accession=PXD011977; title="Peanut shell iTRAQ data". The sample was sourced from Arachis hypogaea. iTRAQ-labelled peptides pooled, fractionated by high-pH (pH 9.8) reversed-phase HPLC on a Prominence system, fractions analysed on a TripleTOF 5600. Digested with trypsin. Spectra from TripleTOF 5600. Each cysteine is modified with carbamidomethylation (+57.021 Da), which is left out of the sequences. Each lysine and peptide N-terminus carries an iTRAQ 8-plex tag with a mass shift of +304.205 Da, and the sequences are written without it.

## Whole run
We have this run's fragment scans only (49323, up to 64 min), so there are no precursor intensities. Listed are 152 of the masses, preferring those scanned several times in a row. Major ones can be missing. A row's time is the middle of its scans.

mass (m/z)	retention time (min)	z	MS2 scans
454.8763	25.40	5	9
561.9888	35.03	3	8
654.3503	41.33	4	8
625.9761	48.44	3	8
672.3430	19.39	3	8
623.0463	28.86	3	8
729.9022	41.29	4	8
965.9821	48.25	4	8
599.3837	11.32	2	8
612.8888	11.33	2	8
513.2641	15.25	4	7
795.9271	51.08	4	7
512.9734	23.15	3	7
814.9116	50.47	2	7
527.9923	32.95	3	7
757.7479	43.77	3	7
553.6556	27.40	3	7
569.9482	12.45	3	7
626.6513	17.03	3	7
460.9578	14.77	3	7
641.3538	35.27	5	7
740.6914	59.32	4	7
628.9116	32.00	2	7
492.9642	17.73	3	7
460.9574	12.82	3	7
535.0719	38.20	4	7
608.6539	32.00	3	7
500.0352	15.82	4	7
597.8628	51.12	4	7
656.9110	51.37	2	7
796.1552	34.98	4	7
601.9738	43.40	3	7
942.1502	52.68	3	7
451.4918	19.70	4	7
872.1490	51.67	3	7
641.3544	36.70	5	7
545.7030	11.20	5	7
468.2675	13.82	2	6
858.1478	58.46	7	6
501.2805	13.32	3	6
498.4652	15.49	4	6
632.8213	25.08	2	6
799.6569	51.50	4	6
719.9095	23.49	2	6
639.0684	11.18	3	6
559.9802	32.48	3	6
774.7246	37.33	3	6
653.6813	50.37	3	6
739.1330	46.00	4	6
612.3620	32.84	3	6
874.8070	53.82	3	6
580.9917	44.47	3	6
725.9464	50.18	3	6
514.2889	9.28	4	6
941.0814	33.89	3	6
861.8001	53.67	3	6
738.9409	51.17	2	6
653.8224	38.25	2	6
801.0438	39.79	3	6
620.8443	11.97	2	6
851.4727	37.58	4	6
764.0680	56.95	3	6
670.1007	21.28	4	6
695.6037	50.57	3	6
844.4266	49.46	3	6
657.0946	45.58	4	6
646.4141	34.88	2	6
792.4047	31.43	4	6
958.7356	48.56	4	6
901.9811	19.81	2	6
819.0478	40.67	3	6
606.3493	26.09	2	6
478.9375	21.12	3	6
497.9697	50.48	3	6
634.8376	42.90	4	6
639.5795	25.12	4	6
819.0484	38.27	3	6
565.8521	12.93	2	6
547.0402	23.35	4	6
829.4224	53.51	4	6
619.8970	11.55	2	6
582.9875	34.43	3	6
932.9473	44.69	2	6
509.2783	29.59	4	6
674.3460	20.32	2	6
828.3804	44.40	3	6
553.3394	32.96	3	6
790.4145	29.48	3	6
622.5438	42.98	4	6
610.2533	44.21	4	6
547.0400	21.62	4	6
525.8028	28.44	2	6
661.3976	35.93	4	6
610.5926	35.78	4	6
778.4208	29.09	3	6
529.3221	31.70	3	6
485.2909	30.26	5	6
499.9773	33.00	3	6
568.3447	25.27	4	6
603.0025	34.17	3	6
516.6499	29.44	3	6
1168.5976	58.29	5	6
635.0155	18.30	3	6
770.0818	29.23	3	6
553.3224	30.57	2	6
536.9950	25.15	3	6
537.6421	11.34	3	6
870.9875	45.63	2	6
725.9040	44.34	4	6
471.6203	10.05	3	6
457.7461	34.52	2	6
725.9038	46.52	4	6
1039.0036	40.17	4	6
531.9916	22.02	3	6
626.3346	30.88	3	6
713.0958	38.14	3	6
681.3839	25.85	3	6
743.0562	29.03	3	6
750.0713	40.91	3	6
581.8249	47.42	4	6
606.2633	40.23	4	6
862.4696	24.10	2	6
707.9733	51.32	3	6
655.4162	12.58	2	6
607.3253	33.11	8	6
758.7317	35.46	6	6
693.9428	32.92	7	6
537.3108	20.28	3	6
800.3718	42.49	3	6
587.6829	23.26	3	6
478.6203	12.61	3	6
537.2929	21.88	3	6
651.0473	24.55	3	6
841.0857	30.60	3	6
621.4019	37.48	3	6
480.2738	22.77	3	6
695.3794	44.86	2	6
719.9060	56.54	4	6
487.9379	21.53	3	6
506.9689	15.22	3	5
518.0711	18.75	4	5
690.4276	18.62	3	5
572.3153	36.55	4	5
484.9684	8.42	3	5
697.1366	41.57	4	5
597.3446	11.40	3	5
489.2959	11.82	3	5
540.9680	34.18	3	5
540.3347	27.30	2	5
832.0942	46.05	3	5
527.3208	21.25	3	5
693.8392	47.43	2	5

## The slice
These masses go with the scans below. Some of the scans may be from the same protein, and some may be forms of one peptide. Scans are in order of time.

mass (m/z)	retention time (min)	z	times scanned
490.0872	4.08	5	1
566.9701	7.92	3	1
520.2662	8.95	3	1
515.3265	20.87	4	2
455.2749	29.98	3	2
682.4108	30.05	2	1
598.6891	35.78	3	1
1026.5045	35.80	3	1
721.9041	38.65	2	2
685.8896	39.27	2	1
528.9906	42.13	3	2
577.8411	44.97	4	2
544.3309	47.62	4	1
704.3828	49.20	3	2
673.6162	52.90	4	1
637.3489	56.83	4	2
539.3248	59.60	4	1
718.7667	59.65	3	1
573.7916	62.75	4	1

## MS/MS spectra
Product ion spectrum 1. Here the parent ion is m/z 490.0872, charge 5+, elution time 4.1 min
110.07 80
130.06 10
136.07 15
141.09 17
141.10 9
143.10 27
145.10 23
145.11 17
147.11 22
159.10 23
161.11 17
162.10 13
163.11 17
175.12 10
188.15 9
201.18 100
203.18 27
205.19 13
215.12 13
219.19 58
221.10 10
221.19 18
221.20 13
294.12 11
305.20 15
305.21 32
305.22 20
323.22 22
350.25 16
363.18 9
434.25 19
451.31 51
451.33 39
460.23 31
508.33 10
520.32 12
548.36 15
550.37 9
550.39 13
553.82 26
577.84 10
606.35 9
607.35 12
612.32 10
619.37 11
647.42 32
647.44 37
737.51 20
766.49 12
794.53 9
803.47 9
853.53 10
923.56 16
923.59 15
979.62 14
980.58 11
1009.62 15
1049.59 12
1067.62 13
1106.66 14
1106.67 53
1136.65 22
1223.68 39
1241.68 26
Shortlist:
1. KGEGSSSVPPQHPVK (high)
Annotation: 110.07 -> imm(H) | 363.18 -> int(PQH) | 460.23 -> int(PPQH) | 550.39 -> y2 | 577.84 -> b6++ | 647.44 -> y3 | 737.51 -> b1 | 766.49 -> y4-H2O | 794.53 -> b2 | 923.59 -> b3 | 980.58 -> b4 | 1009.62 -> y6 | 1067.62 -> b5 | 1106.66 -> y7 | 1136.65 -> b6-H2O | 1223.68 -> b7-H2O | 1241.68 -> b7

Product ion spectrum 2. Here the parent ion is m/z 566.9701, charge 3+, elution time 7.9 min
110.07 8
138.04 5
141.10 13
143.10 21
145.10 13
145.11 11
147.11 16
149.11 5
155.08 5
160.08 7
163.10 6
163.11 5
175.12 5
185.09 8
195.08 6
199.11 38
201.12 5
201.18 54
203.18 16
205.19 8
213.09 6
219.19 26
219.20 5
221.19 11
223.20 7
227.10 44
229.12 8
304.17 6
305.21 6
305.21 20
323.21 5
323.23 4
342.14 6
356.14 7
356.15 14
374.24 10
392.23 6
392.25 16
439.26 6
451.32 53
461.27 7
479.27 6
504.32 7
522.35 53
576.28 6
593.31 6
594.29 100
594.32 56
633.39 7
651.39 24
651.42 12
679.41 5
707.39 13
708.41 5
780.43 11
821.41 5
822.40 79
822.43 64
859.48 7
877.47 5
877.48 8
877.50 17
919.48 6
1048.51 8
Shortlist:
1. SSDIDPEEAK (high)
Annotation: 392.25 -> b1 | 439.26 -> y5++ | 451.32 -> y1 | 461.27 -> b2-H2O | 522.35 -> y2 | 576.28 -> b3-H2O | 594.29 -> b3 | 633.39 -> y3-H2O | 651.39 -> y3 | 707.39 -> b4 | 780.43 -> y4 | 822.40 -> b5 | 859.48 -> y5-H2O | 877.50 -> y5 | 919.48 -> b6 | 1048.51 -> b7

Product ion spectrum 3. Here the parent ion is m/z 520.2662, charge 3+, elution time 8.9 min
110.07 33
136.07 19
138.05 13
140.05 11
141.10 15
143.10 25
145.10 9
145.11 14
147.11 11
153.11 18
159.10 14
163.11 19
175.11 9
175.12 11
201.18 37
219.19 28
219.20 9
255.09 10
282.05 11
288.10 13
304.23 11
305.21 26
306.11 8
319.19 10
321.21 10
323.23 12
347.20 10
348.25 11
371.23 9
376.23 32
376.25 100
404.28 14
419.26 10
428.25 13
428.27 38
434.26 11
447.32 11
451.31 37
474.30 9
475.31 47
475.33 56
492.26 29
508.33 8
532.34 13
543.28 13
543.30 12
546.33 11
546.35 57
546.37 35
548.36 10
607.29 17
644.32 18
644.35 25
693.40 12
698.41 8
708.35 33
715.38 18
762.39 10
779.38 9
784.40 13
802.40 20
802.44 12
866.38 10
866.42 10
Shortlist:
1. AVAM[+15.9949]SATDGLM[+15.9949]R (high)
Annotation: 175.12 -> y1 | 305.21 -> tag ion | 306.11 -> int(AM[+15.9949]S) | 348.25 -> a1 | 376.25 -> b1 | 447.32 -> a2 | 475.33 -> b2 | 492.26 -> y4 | 546.35 -> b3 | 607.29 -> y5 | 644.35 -> y6-CH4SO | 693.40 -> b4 | 708.35 -> y6 | 715.38 -> y7-CH4SO | 779.38 -> y7 | 866.42 -> y8

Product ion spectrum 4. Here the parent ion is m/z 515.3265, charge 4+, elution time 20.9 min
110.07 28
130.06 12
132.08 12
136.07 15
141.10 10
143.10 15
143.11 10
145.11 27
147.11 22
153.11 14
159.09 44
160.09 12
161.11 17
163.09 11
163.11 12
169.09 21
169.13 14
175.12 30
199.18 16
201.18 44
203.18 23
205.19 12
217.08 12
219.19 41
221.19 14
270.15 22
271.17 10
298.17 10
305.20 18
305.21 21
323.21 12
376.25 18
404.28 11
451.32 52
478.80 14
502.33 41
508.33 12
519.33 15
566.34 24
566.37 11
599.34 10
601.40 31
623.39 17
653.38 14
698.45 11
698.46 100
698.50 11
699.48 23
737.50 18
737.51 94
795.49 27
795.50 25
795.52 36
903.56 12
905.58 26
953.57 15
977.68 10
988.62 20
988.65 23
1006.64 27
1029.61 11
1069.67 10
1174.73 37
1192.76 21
Shortlist:
1. KPATVSAPPVTLLR (high)
Annotation: 175.12 -> y1 | 271.17 -> y2-NH3 | 298.17 -> int(PVT) | 305.21 -> tag ion | 502.33 -> y4 | 601.40 -> y5 | 623.39 -> b7-H2O++ | 698.46 -> y6 | 737.51 -> b1 | 795.52 -> y7 | 905.58 -> b3 | 953.57 -> y9 | 988.65 -> b4-H2O | 1006.64 -> b4 | 1174.73 -> b6-H2O | 1192.76 -> b6

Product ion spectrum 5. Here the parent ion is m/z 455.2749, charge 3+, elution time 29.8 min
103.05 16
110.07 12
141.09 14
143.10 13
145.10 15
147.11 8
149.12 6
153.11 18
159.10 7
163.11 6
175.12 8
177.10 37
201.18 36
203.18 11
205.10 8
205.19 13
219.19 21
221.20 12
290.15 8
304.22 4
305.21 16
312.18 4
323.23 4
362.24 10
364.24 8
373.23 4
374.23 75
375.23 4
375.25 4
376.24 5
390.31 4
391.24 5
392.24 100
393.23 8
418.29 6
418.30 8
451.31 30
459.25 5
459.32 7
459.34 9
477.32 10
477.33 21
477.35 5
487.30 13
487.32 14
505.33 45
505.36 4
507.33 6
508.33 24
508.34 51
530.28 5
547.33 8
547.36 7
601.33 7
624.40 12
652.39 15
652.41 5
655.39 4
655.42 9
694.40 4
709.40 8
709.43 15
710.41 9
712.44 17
Shortlist:
1. SLFGFGK (fairly high)
2. SIFGFGK (very low)
Mass alone cannot separate the I and L versions.
Annotation (first sequence): 364.24 -> a1 | 392.24 -> b1 | 451.31 -> y1 | 477.33 -> a2 | 487.32 -> b2-H2O | 505.33 -> b2 | 508.34 -> y2 | 624.40 -> a3 | 652.39 -> b3 | 709.43 -> b4 | 712.44 -> y4

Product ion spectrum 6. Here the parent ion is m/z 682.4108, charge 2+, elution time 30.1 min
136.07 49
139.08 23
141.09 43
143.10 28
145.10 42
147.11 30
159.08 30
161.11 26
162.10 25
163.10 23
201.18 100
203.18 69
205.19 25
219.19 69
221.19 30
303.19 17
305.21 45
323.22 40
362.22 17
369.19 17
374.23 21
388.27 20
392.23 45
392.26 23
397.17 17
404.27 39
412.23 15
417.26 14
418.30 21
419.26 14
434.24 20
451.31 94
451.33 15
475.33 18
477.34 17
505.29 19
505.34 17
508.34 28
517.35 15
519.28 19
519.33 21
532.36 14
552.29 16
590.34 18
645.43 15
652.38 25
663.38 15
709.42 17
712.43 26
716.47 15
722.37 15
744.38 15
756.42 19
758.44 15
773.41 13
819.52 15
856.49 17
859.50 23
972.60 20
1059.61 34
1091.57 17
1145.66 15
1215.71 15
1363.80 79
The same neutral mass as scan 5, in a different charge state and at about the same time. Shared peaks include that scan's b2, b3, b4, y1, y2 and y4.
Shortlist:
1. SLFGFGK (fairly high)
2. SIFGFGK (very low)
Mass alone cannot separate the I and L versions.
Annotation (first sequence): 305.21 -> tag ion | 451.31 -> y1 | 477.34 -> a2 | 505.34 -> b2 | 508.34 -> y2 | 652.38 -> b3 | 709.42 -> b4 | 712.43 -> y4 | 856.49 -> b5 | 859.50 -> y5

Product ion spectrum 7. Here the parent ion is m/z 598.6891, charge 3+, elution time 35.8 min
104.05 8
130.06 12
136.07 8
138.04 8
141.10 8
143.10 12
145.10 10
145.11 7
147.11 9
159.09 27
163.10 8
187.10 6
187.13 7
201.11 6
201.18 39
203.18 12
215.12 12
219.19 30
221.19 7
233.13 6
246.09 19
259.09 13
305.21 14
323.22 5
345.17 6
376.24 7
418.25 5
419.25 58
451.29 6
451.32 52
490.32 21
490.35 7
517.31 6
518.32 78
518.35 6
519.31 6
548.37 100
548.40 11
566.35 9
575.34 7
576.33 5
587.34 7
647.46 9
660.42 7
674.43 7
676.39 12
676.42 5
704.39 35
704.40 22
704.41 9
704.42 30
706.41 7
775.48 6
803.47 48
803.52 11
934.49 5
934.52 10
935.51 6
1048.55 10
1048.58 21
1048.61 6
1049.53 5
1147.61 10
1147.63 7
Shortlist:
1. NVWVMNVVPK (high)
Annotation: 104.05 -> imm(M) | 159.09 -> imm(W) | 246.09 -> int(MN) | 419.25 -> b1 | 451.32 -> y1 | 490.32 -> a2 | 518.32 -> b2 | 548.37 -> y2 | 704.40 -> b3 | 803.47 -> b4 | 934.52 -> b5 | 1048.55 -> b6 | 1147.63 -> b7

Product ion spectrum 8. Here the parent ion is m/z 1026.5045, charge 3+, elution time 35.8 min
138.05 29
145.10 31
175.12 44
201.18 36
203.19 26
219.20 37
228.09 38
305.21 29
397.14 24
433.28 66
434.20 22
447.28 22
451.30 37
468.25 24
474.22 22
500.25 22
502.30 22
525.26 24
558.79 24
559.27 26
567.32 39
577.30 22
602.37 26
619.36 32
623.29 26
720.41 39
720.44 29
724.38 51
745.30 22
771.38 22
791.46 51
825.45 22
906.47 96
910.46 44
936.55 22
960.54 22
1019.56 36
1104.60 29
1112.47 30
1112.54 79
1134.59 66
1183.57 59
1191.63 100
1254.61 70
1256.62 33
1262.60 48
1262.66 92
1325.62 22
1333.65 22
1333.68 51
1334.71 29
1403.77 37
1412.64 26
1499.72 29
Shortlist:
1. QSVTADLDGAAASSSSAAASDSVFSSVER (high)
Annotation: 175.12 -> y1 | 305.21 -> tag ion | 433.28 -> b1 | 502.30 -> b2-H2O | 577.30 -> y5 | 619.36 -> b3 | 720.41 -> b4 | 724.38 -> y6 | 791.46 -> b5 | 906.47 -> b6 | 910.46 -> y8 | 1019.56 -> b7 | 1112.54 -> y10 | 1134.59 -> b8 | 1183.57 -> y11 | 1191.63 -> b9 | 1254.61 -> y12 | 1262.66 -> b10 | 1325.62 -> y13 | 1333.68 -> b11 | 1499.72 -> y15

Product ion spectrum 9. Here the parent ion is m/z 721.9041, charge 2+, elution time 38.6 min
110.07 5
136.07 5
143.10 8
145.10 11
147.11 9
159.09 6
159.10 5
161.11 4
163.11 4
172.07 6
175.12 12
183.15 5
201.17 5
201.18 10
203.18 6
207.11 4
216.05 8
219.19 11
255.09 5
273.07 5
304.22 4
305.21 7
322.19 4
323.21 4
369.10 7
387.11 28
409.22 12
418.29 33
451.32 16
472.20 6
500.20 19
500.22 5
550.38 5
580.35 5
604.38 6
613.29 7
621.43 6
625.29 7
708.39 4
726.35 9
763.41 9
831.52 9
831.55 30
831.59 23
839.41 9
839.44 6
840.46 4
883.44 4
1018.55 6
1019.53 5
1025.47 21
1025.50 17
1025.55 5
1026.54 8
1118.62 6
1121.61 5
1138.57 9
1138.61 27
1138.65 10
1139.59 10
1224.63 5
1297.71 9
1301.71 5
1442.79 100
Shortlist:
1. LWLTSESFR (high)
Annotation: 159.09 -> imm(W) | 175.12 -> y1 | 305.21 -> tag ion | 322.19 -> y2 | 409.22 -> y3 | 418.29 -> b1 | 604.38 -> b2 | 625.29 -> y5 | 726.35 -> y6 | 839.44 -> y7 | 1025.50 -> y8 | 1121.61 -> b7 | 1442.79 -> precursor

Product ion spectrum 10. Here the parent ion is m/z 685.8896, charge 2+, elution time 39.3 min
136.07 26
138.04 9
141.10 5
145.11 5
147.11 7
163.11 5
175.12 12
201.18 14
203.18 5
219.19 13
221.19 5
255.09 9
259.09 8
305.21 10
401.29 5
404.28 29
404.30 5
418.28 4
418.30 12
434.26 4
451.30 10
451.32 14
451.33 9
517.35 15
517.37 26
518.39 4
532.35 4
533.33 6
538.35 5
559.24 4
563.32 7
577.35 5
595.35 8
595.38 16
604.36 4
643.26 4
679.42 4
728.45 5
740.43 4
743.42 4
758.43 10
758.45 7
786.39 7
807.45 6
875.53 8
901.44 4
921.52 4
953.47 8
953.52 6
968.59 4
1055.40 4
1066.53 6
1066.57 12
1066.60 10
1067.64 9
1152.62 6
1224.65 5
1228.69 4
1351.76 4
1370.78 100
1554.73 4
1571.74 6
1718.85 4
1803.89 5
Shortlist:
1. LNFELFQR (fairly high)
Annotation: 175.12 -> y1 | 418.30 -> b1 | 532.35 -> b2 | 563.32 -> y4 | 679.42 -> b3 | 921.52 -> b5 | 953.47 -> y7

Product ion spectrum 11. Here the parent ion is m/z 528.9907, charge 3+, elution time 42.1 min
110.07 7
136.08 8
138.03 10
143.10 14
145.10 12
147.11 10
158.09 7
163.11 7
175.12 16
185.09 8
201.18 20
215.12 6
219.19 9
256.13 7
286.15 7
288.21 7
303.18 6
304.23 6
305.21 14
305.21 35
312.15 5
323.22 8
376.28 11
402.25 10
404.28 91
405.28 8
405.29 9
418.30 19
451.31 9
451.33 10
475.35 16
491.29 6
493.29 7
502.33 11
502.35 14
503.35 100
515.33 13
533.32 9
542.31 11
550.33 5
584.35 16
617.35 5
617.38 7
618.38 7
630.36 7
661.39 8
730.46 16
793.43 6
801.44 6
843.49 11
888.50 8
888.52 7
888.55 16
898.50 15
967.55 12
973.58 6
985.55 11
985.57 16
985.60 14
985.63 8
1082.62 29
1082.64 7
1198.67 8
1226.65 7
Shortlist:
1. VVPPSALDTLLR (high)
Annotation: 175.12 -> y1 | 256.13 -> int(PSA) | 288.21 -> y2 | 305.21 -> tag ion | 376.28 -> a1 | 404.28 -> b1 | 475.35 -> a2 | 493.29 -> y9++ | 502.33 -> y4 | 503.35 -> b2 | 730.46 -> y6 | 888.52 -> y8 | 967.55 -> y9-H2O | 985.57 -> y9 | 1082.62 -> y10

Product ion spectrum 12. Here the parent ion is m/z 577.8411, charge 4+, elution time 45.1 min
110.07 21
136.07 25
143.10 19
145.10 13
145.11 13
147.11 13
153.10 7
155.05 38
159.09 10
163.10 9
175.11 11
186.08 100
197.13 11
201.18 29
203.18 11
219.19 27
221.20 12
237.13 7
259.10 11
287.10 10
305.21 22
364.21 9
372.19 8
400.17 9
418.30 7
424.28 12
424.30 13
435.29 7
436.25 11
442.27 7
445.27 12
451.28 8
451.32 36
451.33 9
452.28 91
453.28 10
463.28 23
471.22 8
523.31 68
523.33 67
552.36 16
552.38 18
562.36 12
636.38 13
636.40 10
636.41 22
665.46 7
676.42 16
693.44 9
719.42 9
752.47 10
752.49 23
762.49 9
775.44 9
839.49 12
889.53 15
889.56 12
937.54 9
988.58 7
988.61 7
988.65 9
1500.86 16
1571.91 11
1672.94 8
Shortlist:
1. ISRVEVSHSHPLNPK (very low)
Annotation: 110.07 -> imm(H) | 305.21 -> tag ion | 418.30 -> b1 | 445.27 -> b5++ | 451.32 -> y1 | 889.53 -> b5 | 988.61 -> b6

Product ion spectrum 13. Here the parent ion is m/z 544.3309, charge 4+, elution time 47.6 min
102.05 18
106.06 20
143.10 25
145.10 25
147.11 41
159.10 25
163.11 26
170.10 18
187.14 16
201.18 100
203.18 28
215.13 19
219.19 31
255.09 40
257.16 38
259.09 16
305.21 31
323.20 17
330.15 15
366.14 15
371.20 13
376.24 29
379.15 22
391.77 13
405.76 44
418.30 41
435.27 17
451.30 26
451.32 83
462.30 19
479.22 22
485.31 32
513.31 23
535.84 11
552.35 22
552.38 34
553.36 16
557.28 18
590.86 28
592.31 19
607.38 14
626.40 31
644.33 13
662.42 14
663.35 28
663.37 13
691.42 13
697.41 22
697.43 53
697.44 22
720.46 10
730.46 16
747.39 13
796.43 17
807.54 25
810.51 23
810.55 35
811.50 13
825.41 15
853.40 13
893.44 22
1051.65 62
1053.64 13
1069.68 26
Shortlist:
1. AHLALLEQLESLTK (high)
Annotation: 102.05 -> imm(E) | 257.16 -> b2++ | 305.21 -> tag ion | 376.24 -> b1 | 405.76 -> b5++ | 435.27 -> int(HLAL) | 451.32 -> y1 | 462.30 -> b6++ | 485.31 -> a2 | 513.31 -> b2 | 590.86 -> b8++ | 626.40 -> b3 | 697.43 -> b4 | 810.51 -> b5

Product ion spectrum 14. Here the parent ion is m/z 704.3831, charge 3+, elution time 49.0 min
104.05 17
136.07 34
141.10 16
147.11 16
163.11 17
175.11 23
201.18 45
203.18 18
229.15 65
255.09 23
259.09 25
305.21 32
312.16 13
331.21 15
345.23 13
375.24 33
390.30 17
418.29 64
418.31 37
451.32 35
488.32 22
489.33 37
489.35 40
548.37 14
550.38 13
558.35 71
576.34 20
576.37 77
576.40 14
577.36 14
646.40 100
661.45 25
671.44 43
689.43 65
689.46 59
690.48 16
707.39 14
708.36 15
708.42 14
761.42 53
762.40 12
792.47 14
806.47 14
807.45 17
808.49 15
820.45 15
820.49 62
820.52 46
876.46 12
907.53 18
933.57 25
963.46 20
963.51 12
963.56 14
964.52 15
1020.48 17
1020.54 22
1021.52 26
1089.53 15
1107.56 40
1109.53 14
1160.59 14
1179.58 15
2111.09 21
Shortlist:
1. LASIMLASGSDDGTISIR (high)
Annotation: 104.05 -> imm(M) | 305.21 -> tag ion | 375.24 -> y3 | 390.30 -> a1 | 418.29 -> b1 | 488.32 -> y4 | 489.33 -> b2 | 548.37 -> a3 | 558.35 -> b3-H2O | 576.37 -> b3 | 646.40 -> y6 | 661.45 -> a4 | 671.44 -> b4-H2O | 689.46 -> b4 | 761.42 -> y7 | 820.49 -> b5 | 933.57 -> b6 | 963.46 -> y9 | 1020.48 -> y10 | 1089.53 -> y11-H2O

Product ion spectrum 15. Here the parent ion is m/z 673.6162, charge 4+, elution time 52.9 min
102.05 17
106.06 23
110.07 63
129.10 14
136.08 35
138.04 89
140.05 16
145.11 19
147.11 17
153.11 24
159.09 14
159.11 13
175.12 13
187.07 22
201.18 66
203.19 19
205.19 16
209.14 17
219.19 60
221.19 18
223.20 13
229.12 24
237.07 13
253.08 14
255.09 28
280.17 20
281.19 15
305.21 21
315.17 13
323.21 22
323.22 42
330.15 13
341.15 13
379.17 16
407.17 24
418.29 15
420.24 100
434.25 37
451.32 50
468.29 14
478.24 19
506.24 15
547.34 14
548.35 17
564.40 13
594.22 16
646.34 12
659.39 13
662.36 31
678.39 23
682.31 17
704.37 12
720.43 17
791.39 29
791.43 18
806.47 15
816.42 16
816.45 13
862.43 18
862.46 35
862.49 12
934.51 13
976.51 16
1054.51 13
Shortlist: none found

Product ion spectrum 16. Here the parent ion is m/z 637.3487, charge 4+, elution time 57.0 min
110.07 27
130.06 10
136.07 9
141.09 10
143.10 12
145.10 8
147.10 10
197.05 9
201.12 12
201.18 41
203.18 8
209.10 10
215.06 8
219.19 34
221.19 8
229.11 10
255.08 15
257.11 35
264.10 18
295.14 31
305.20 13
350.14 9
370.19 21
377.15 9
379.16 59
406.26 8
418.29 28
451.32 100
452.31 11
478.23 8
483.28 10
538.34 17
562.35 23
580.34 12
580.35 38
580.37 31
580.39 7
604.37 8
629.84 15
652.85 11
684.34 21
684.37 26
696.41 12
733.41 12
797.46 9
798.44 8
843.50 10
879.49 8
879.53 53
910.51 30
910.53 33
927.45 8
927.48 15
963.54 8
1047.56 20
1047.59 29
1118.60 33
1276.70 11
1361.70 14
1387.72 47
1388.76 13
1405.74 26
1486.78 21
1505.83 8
Shortlist:
1. TYDLLHAWTVFSDLEK (high)
Annotation: 110.07 -> imm(H) | 136.07 -> imm(Y) | 406.26 -> b1 | 451.32 -> y1 | 562.35 -> y2-H2O | 580.37 -> y2 | 652.85 -> b8++ | 684.34 -> b3 | 910.51 -> b5 | 927.48 -> b13++ | 1047.56 -> b6 | 1118.60 -> b7 | 1387.72 -> b9-H2O | 1405.74 -> b9 | 1486.78 -> b10-H2O

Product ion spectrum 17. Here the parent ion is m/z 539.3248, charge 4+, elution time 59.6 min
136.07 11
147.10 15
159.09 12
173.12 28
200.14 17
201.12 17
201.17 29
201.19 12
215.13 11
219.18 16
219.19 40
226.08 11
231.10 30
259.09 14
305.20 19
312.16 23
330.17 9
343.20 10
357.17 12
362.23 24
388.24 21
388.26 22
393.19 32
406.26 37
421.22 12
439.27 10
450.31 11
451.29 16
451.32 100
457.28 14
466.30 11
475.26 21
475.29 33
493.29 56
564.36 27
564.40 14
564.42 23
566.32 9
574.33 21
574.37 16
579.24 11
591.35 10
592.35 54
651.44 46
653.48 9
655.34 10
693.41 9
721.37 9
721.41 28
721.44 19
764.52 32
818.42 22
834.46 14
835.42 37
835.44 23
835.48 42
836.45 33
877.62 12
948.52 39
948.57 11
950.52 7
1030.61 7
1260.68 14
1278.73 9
Shortlist:
1. TSVENIVTEILSIK (high)
Annotation: 357.17 -> int(ENI) | 406.26 -> b1 | 451.32 -> y1 | 475.29 -> b2-H2O | 493.29 -> b2 | 564.36 -> a3 | 564.40 -> y2 | 592.35 -> b3 | 651.44 -> y3 | 693.41 -> a4 | 721.41 -> b4 | 764.52 -> y4 | 818.42 -> b5-NH3 | 835.44 -> b5 | 948.52 -> b6 | 1260.68 -> b9-NH3

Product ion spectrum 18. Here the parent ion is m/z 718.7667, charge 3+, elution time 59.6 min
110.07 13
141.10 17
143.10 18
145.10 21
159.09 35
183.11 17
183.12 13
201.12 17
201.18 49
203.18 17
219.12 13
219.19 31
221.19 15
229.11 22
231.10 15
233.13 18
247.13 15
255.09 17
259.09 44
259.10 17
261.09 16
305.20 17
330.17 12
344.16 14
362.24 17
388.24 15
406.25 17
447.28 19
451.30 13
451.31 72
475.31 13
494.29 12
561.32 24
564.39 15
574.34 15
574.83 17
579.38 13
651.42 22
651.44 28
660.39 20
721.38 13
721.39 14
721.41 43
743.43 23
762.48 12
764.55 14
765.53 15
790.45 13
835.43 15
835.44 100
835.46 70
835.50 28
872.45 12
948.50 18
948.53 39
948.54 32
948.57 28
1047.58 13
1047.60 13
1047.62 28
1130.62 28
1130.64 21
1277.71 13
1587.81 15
The same neutral mass as scan 17, in a different charge state and at about the same time. Shared peaks include that scan's b4, b5, b6, y1 and y3.
Shortlist:
1. TSVENIVTEILSIK (high)
Annotation: 330.17 -> int(VTE) | 451.31 -> y1 | 574.34 -> b3-H2O | 651.42 -> y9-H2O++ | 651.44 -> y3 | 721.41 -> b4 | 835.44 -> b5 | 948.53 -> b6 | 1047.60 -> b7 | 1130.64 -> b8-H2O | 1277.71 -> b9

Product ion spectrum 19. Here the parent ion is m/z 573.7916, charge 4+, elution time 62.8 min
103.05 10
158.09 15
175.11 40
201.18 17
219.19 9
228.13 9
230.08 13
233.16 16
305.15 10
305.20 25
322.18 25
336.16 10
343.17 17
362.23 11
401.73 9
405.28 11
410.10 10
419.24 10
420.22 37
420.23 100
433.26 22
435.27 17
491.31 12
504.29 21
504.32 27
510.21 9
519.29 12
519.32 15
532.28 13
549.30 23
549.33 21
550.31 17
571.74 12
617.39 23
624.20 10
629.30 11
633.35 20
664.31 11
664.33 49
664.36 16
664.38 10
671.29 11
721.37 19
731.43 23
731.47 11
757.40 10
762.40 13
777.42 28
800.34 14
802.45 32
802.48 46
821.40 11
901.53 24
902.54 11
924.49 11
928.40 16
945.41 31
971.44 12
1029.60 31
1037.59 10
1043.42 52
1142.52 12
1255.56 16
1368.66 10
Shortlist:
1. DDNEQDVLLFIDNIFR and a sodium ion in place of a proton (+21.982 Da), position not fixed by the fragments (fairly high)
Annotation: 158.09 -> y1-NH3 | 322.18 -> y2 | 420.23 -> b1 | 435.27 -> y3 | 519.29 -> y8++ | 532.28 -> y4-NH3 | 549.30 -> y4 | 664.33 -> y5 | 777.42 -> y6 | 800.34 -> b4 | 924.49 -> y7 | 928.40 -> b5 | 1037.59 -> y8 | 1043.42 -> b6 | 1255.56 -> b8 | 1368.66 -> b9

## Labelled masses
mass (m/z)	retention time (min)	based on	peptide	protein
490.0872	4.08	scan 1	KGEGSSSVPPQHPVK	Histone-binding protein RBBP4-like N-terminal domain-containing protein (A0A445ACE3)
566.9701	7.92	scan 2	SSDIDPEEAK	ATP synthase subunit beta, plastid (A0A445AGZ1)
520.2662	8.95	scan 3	AVAM[+15.9949]SATDGLM[+15.9949]R	ATP synthase subunit beta, plastid (A0A445AGZ1)
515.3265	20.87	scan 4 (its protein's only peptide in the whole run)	KPATVSAPPVTLLR	G-patch domain-containing protein (A0A444ZHL7) (rests on one peptide)
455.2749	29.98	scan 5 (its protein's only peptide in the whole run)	SLFGFGK	PDZ domain-containing protein (A0A444ZX67) (rests on one peptide)
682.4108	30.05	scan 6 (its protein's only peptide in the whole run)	SLFGFGK	PDZ domain-containing protein (A0A444ZX67) (rests on one peptide)
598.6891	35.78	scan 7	NVWVMNVVPK	Methyltransferase (A0A445BI49)
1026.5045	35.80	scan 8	QSVTADLDGAAASSSSAAASDSVFSSVER	Transmembrane protein (A0A444YCL1)
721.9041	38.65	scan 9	LWLTSESFR	Methyltransferase (A0A445BI49)
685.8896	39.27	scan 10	LNFELFQR	THO complex subunit 5B (A0A445CBI3)
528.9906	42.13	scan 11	VVPPSALDTLLR	Transmembrane protein (A0A444YCL1)
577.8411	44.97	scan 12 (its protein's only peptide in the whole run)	ISRVEVSHSHPLNPK (only a guess)	SWIM-type domain-containing protein (A0A445D537), if the peptide is right (rests on one peptide)
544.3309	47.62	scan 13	AHLALLEQLESLTK	THO complex subunit 5B (A0A445CBI3)
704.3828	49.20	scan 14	LASIMLASGSDDGTISIR	Histone-binding protein RBBP4-like N-terminal domain-containing protein (A0A445ACE3)
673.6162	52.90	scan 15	not assigned	-
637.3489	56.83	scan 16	TYDLLHAWTVFSDLEK	Methyltransferase (A0A445BI49)
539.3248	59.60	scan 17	TSVENIVTEILSIK	THO complex subunit 5B (A0A445CBI3)
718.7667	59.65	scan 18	TSVENIVTEILSIK	THO complex subunit 5B (A0A445CBI3)
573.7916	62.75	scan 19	DDNEQDVLLFIDNIFR and a sodium ion in place of a proton (+21.982 Da), position not fixed by the fragments	a variant or close relative of ATP synthase subunit beta, plastid (A0A445AGZ1)

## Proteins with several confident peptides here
- Scans 1 and 14: 2 peptides of Histone-binding protein RBBP4-like N-terminal domain-containing protein (Ahy_B02g057506, A0A445ACE3). These scans cover residues 20-34 and 316-333 of its 480 residues.
- Scans 2, 3 and 19: 3 peptides of ATP synthase subunit beta, plastid (Ahy_B02g059665, A0A445AGZ1) or of its close relatives.
- Scans 7, 9 and 16: 3 peptides of Methyltransferase (Ahy_A09g043400, A0A445BI49). These scans cover residues 488-497, 528-543 and 613-621 of its 624 residues.
- Scans 8 and 11: 2 peptides of Transmembrane protein (Ahy_B07g087629, A0A444YCL1). These scans cover residues 62-90 and 401-412 of its 614 residues.
- Scans 10, 13, 17 and 18: 3 peptides of THO complex subunit 5B (Ahy_A07g034219, A0A445CBI3). These scans cover residues 43-56, 172-179 and 494-507 of its 814 residues.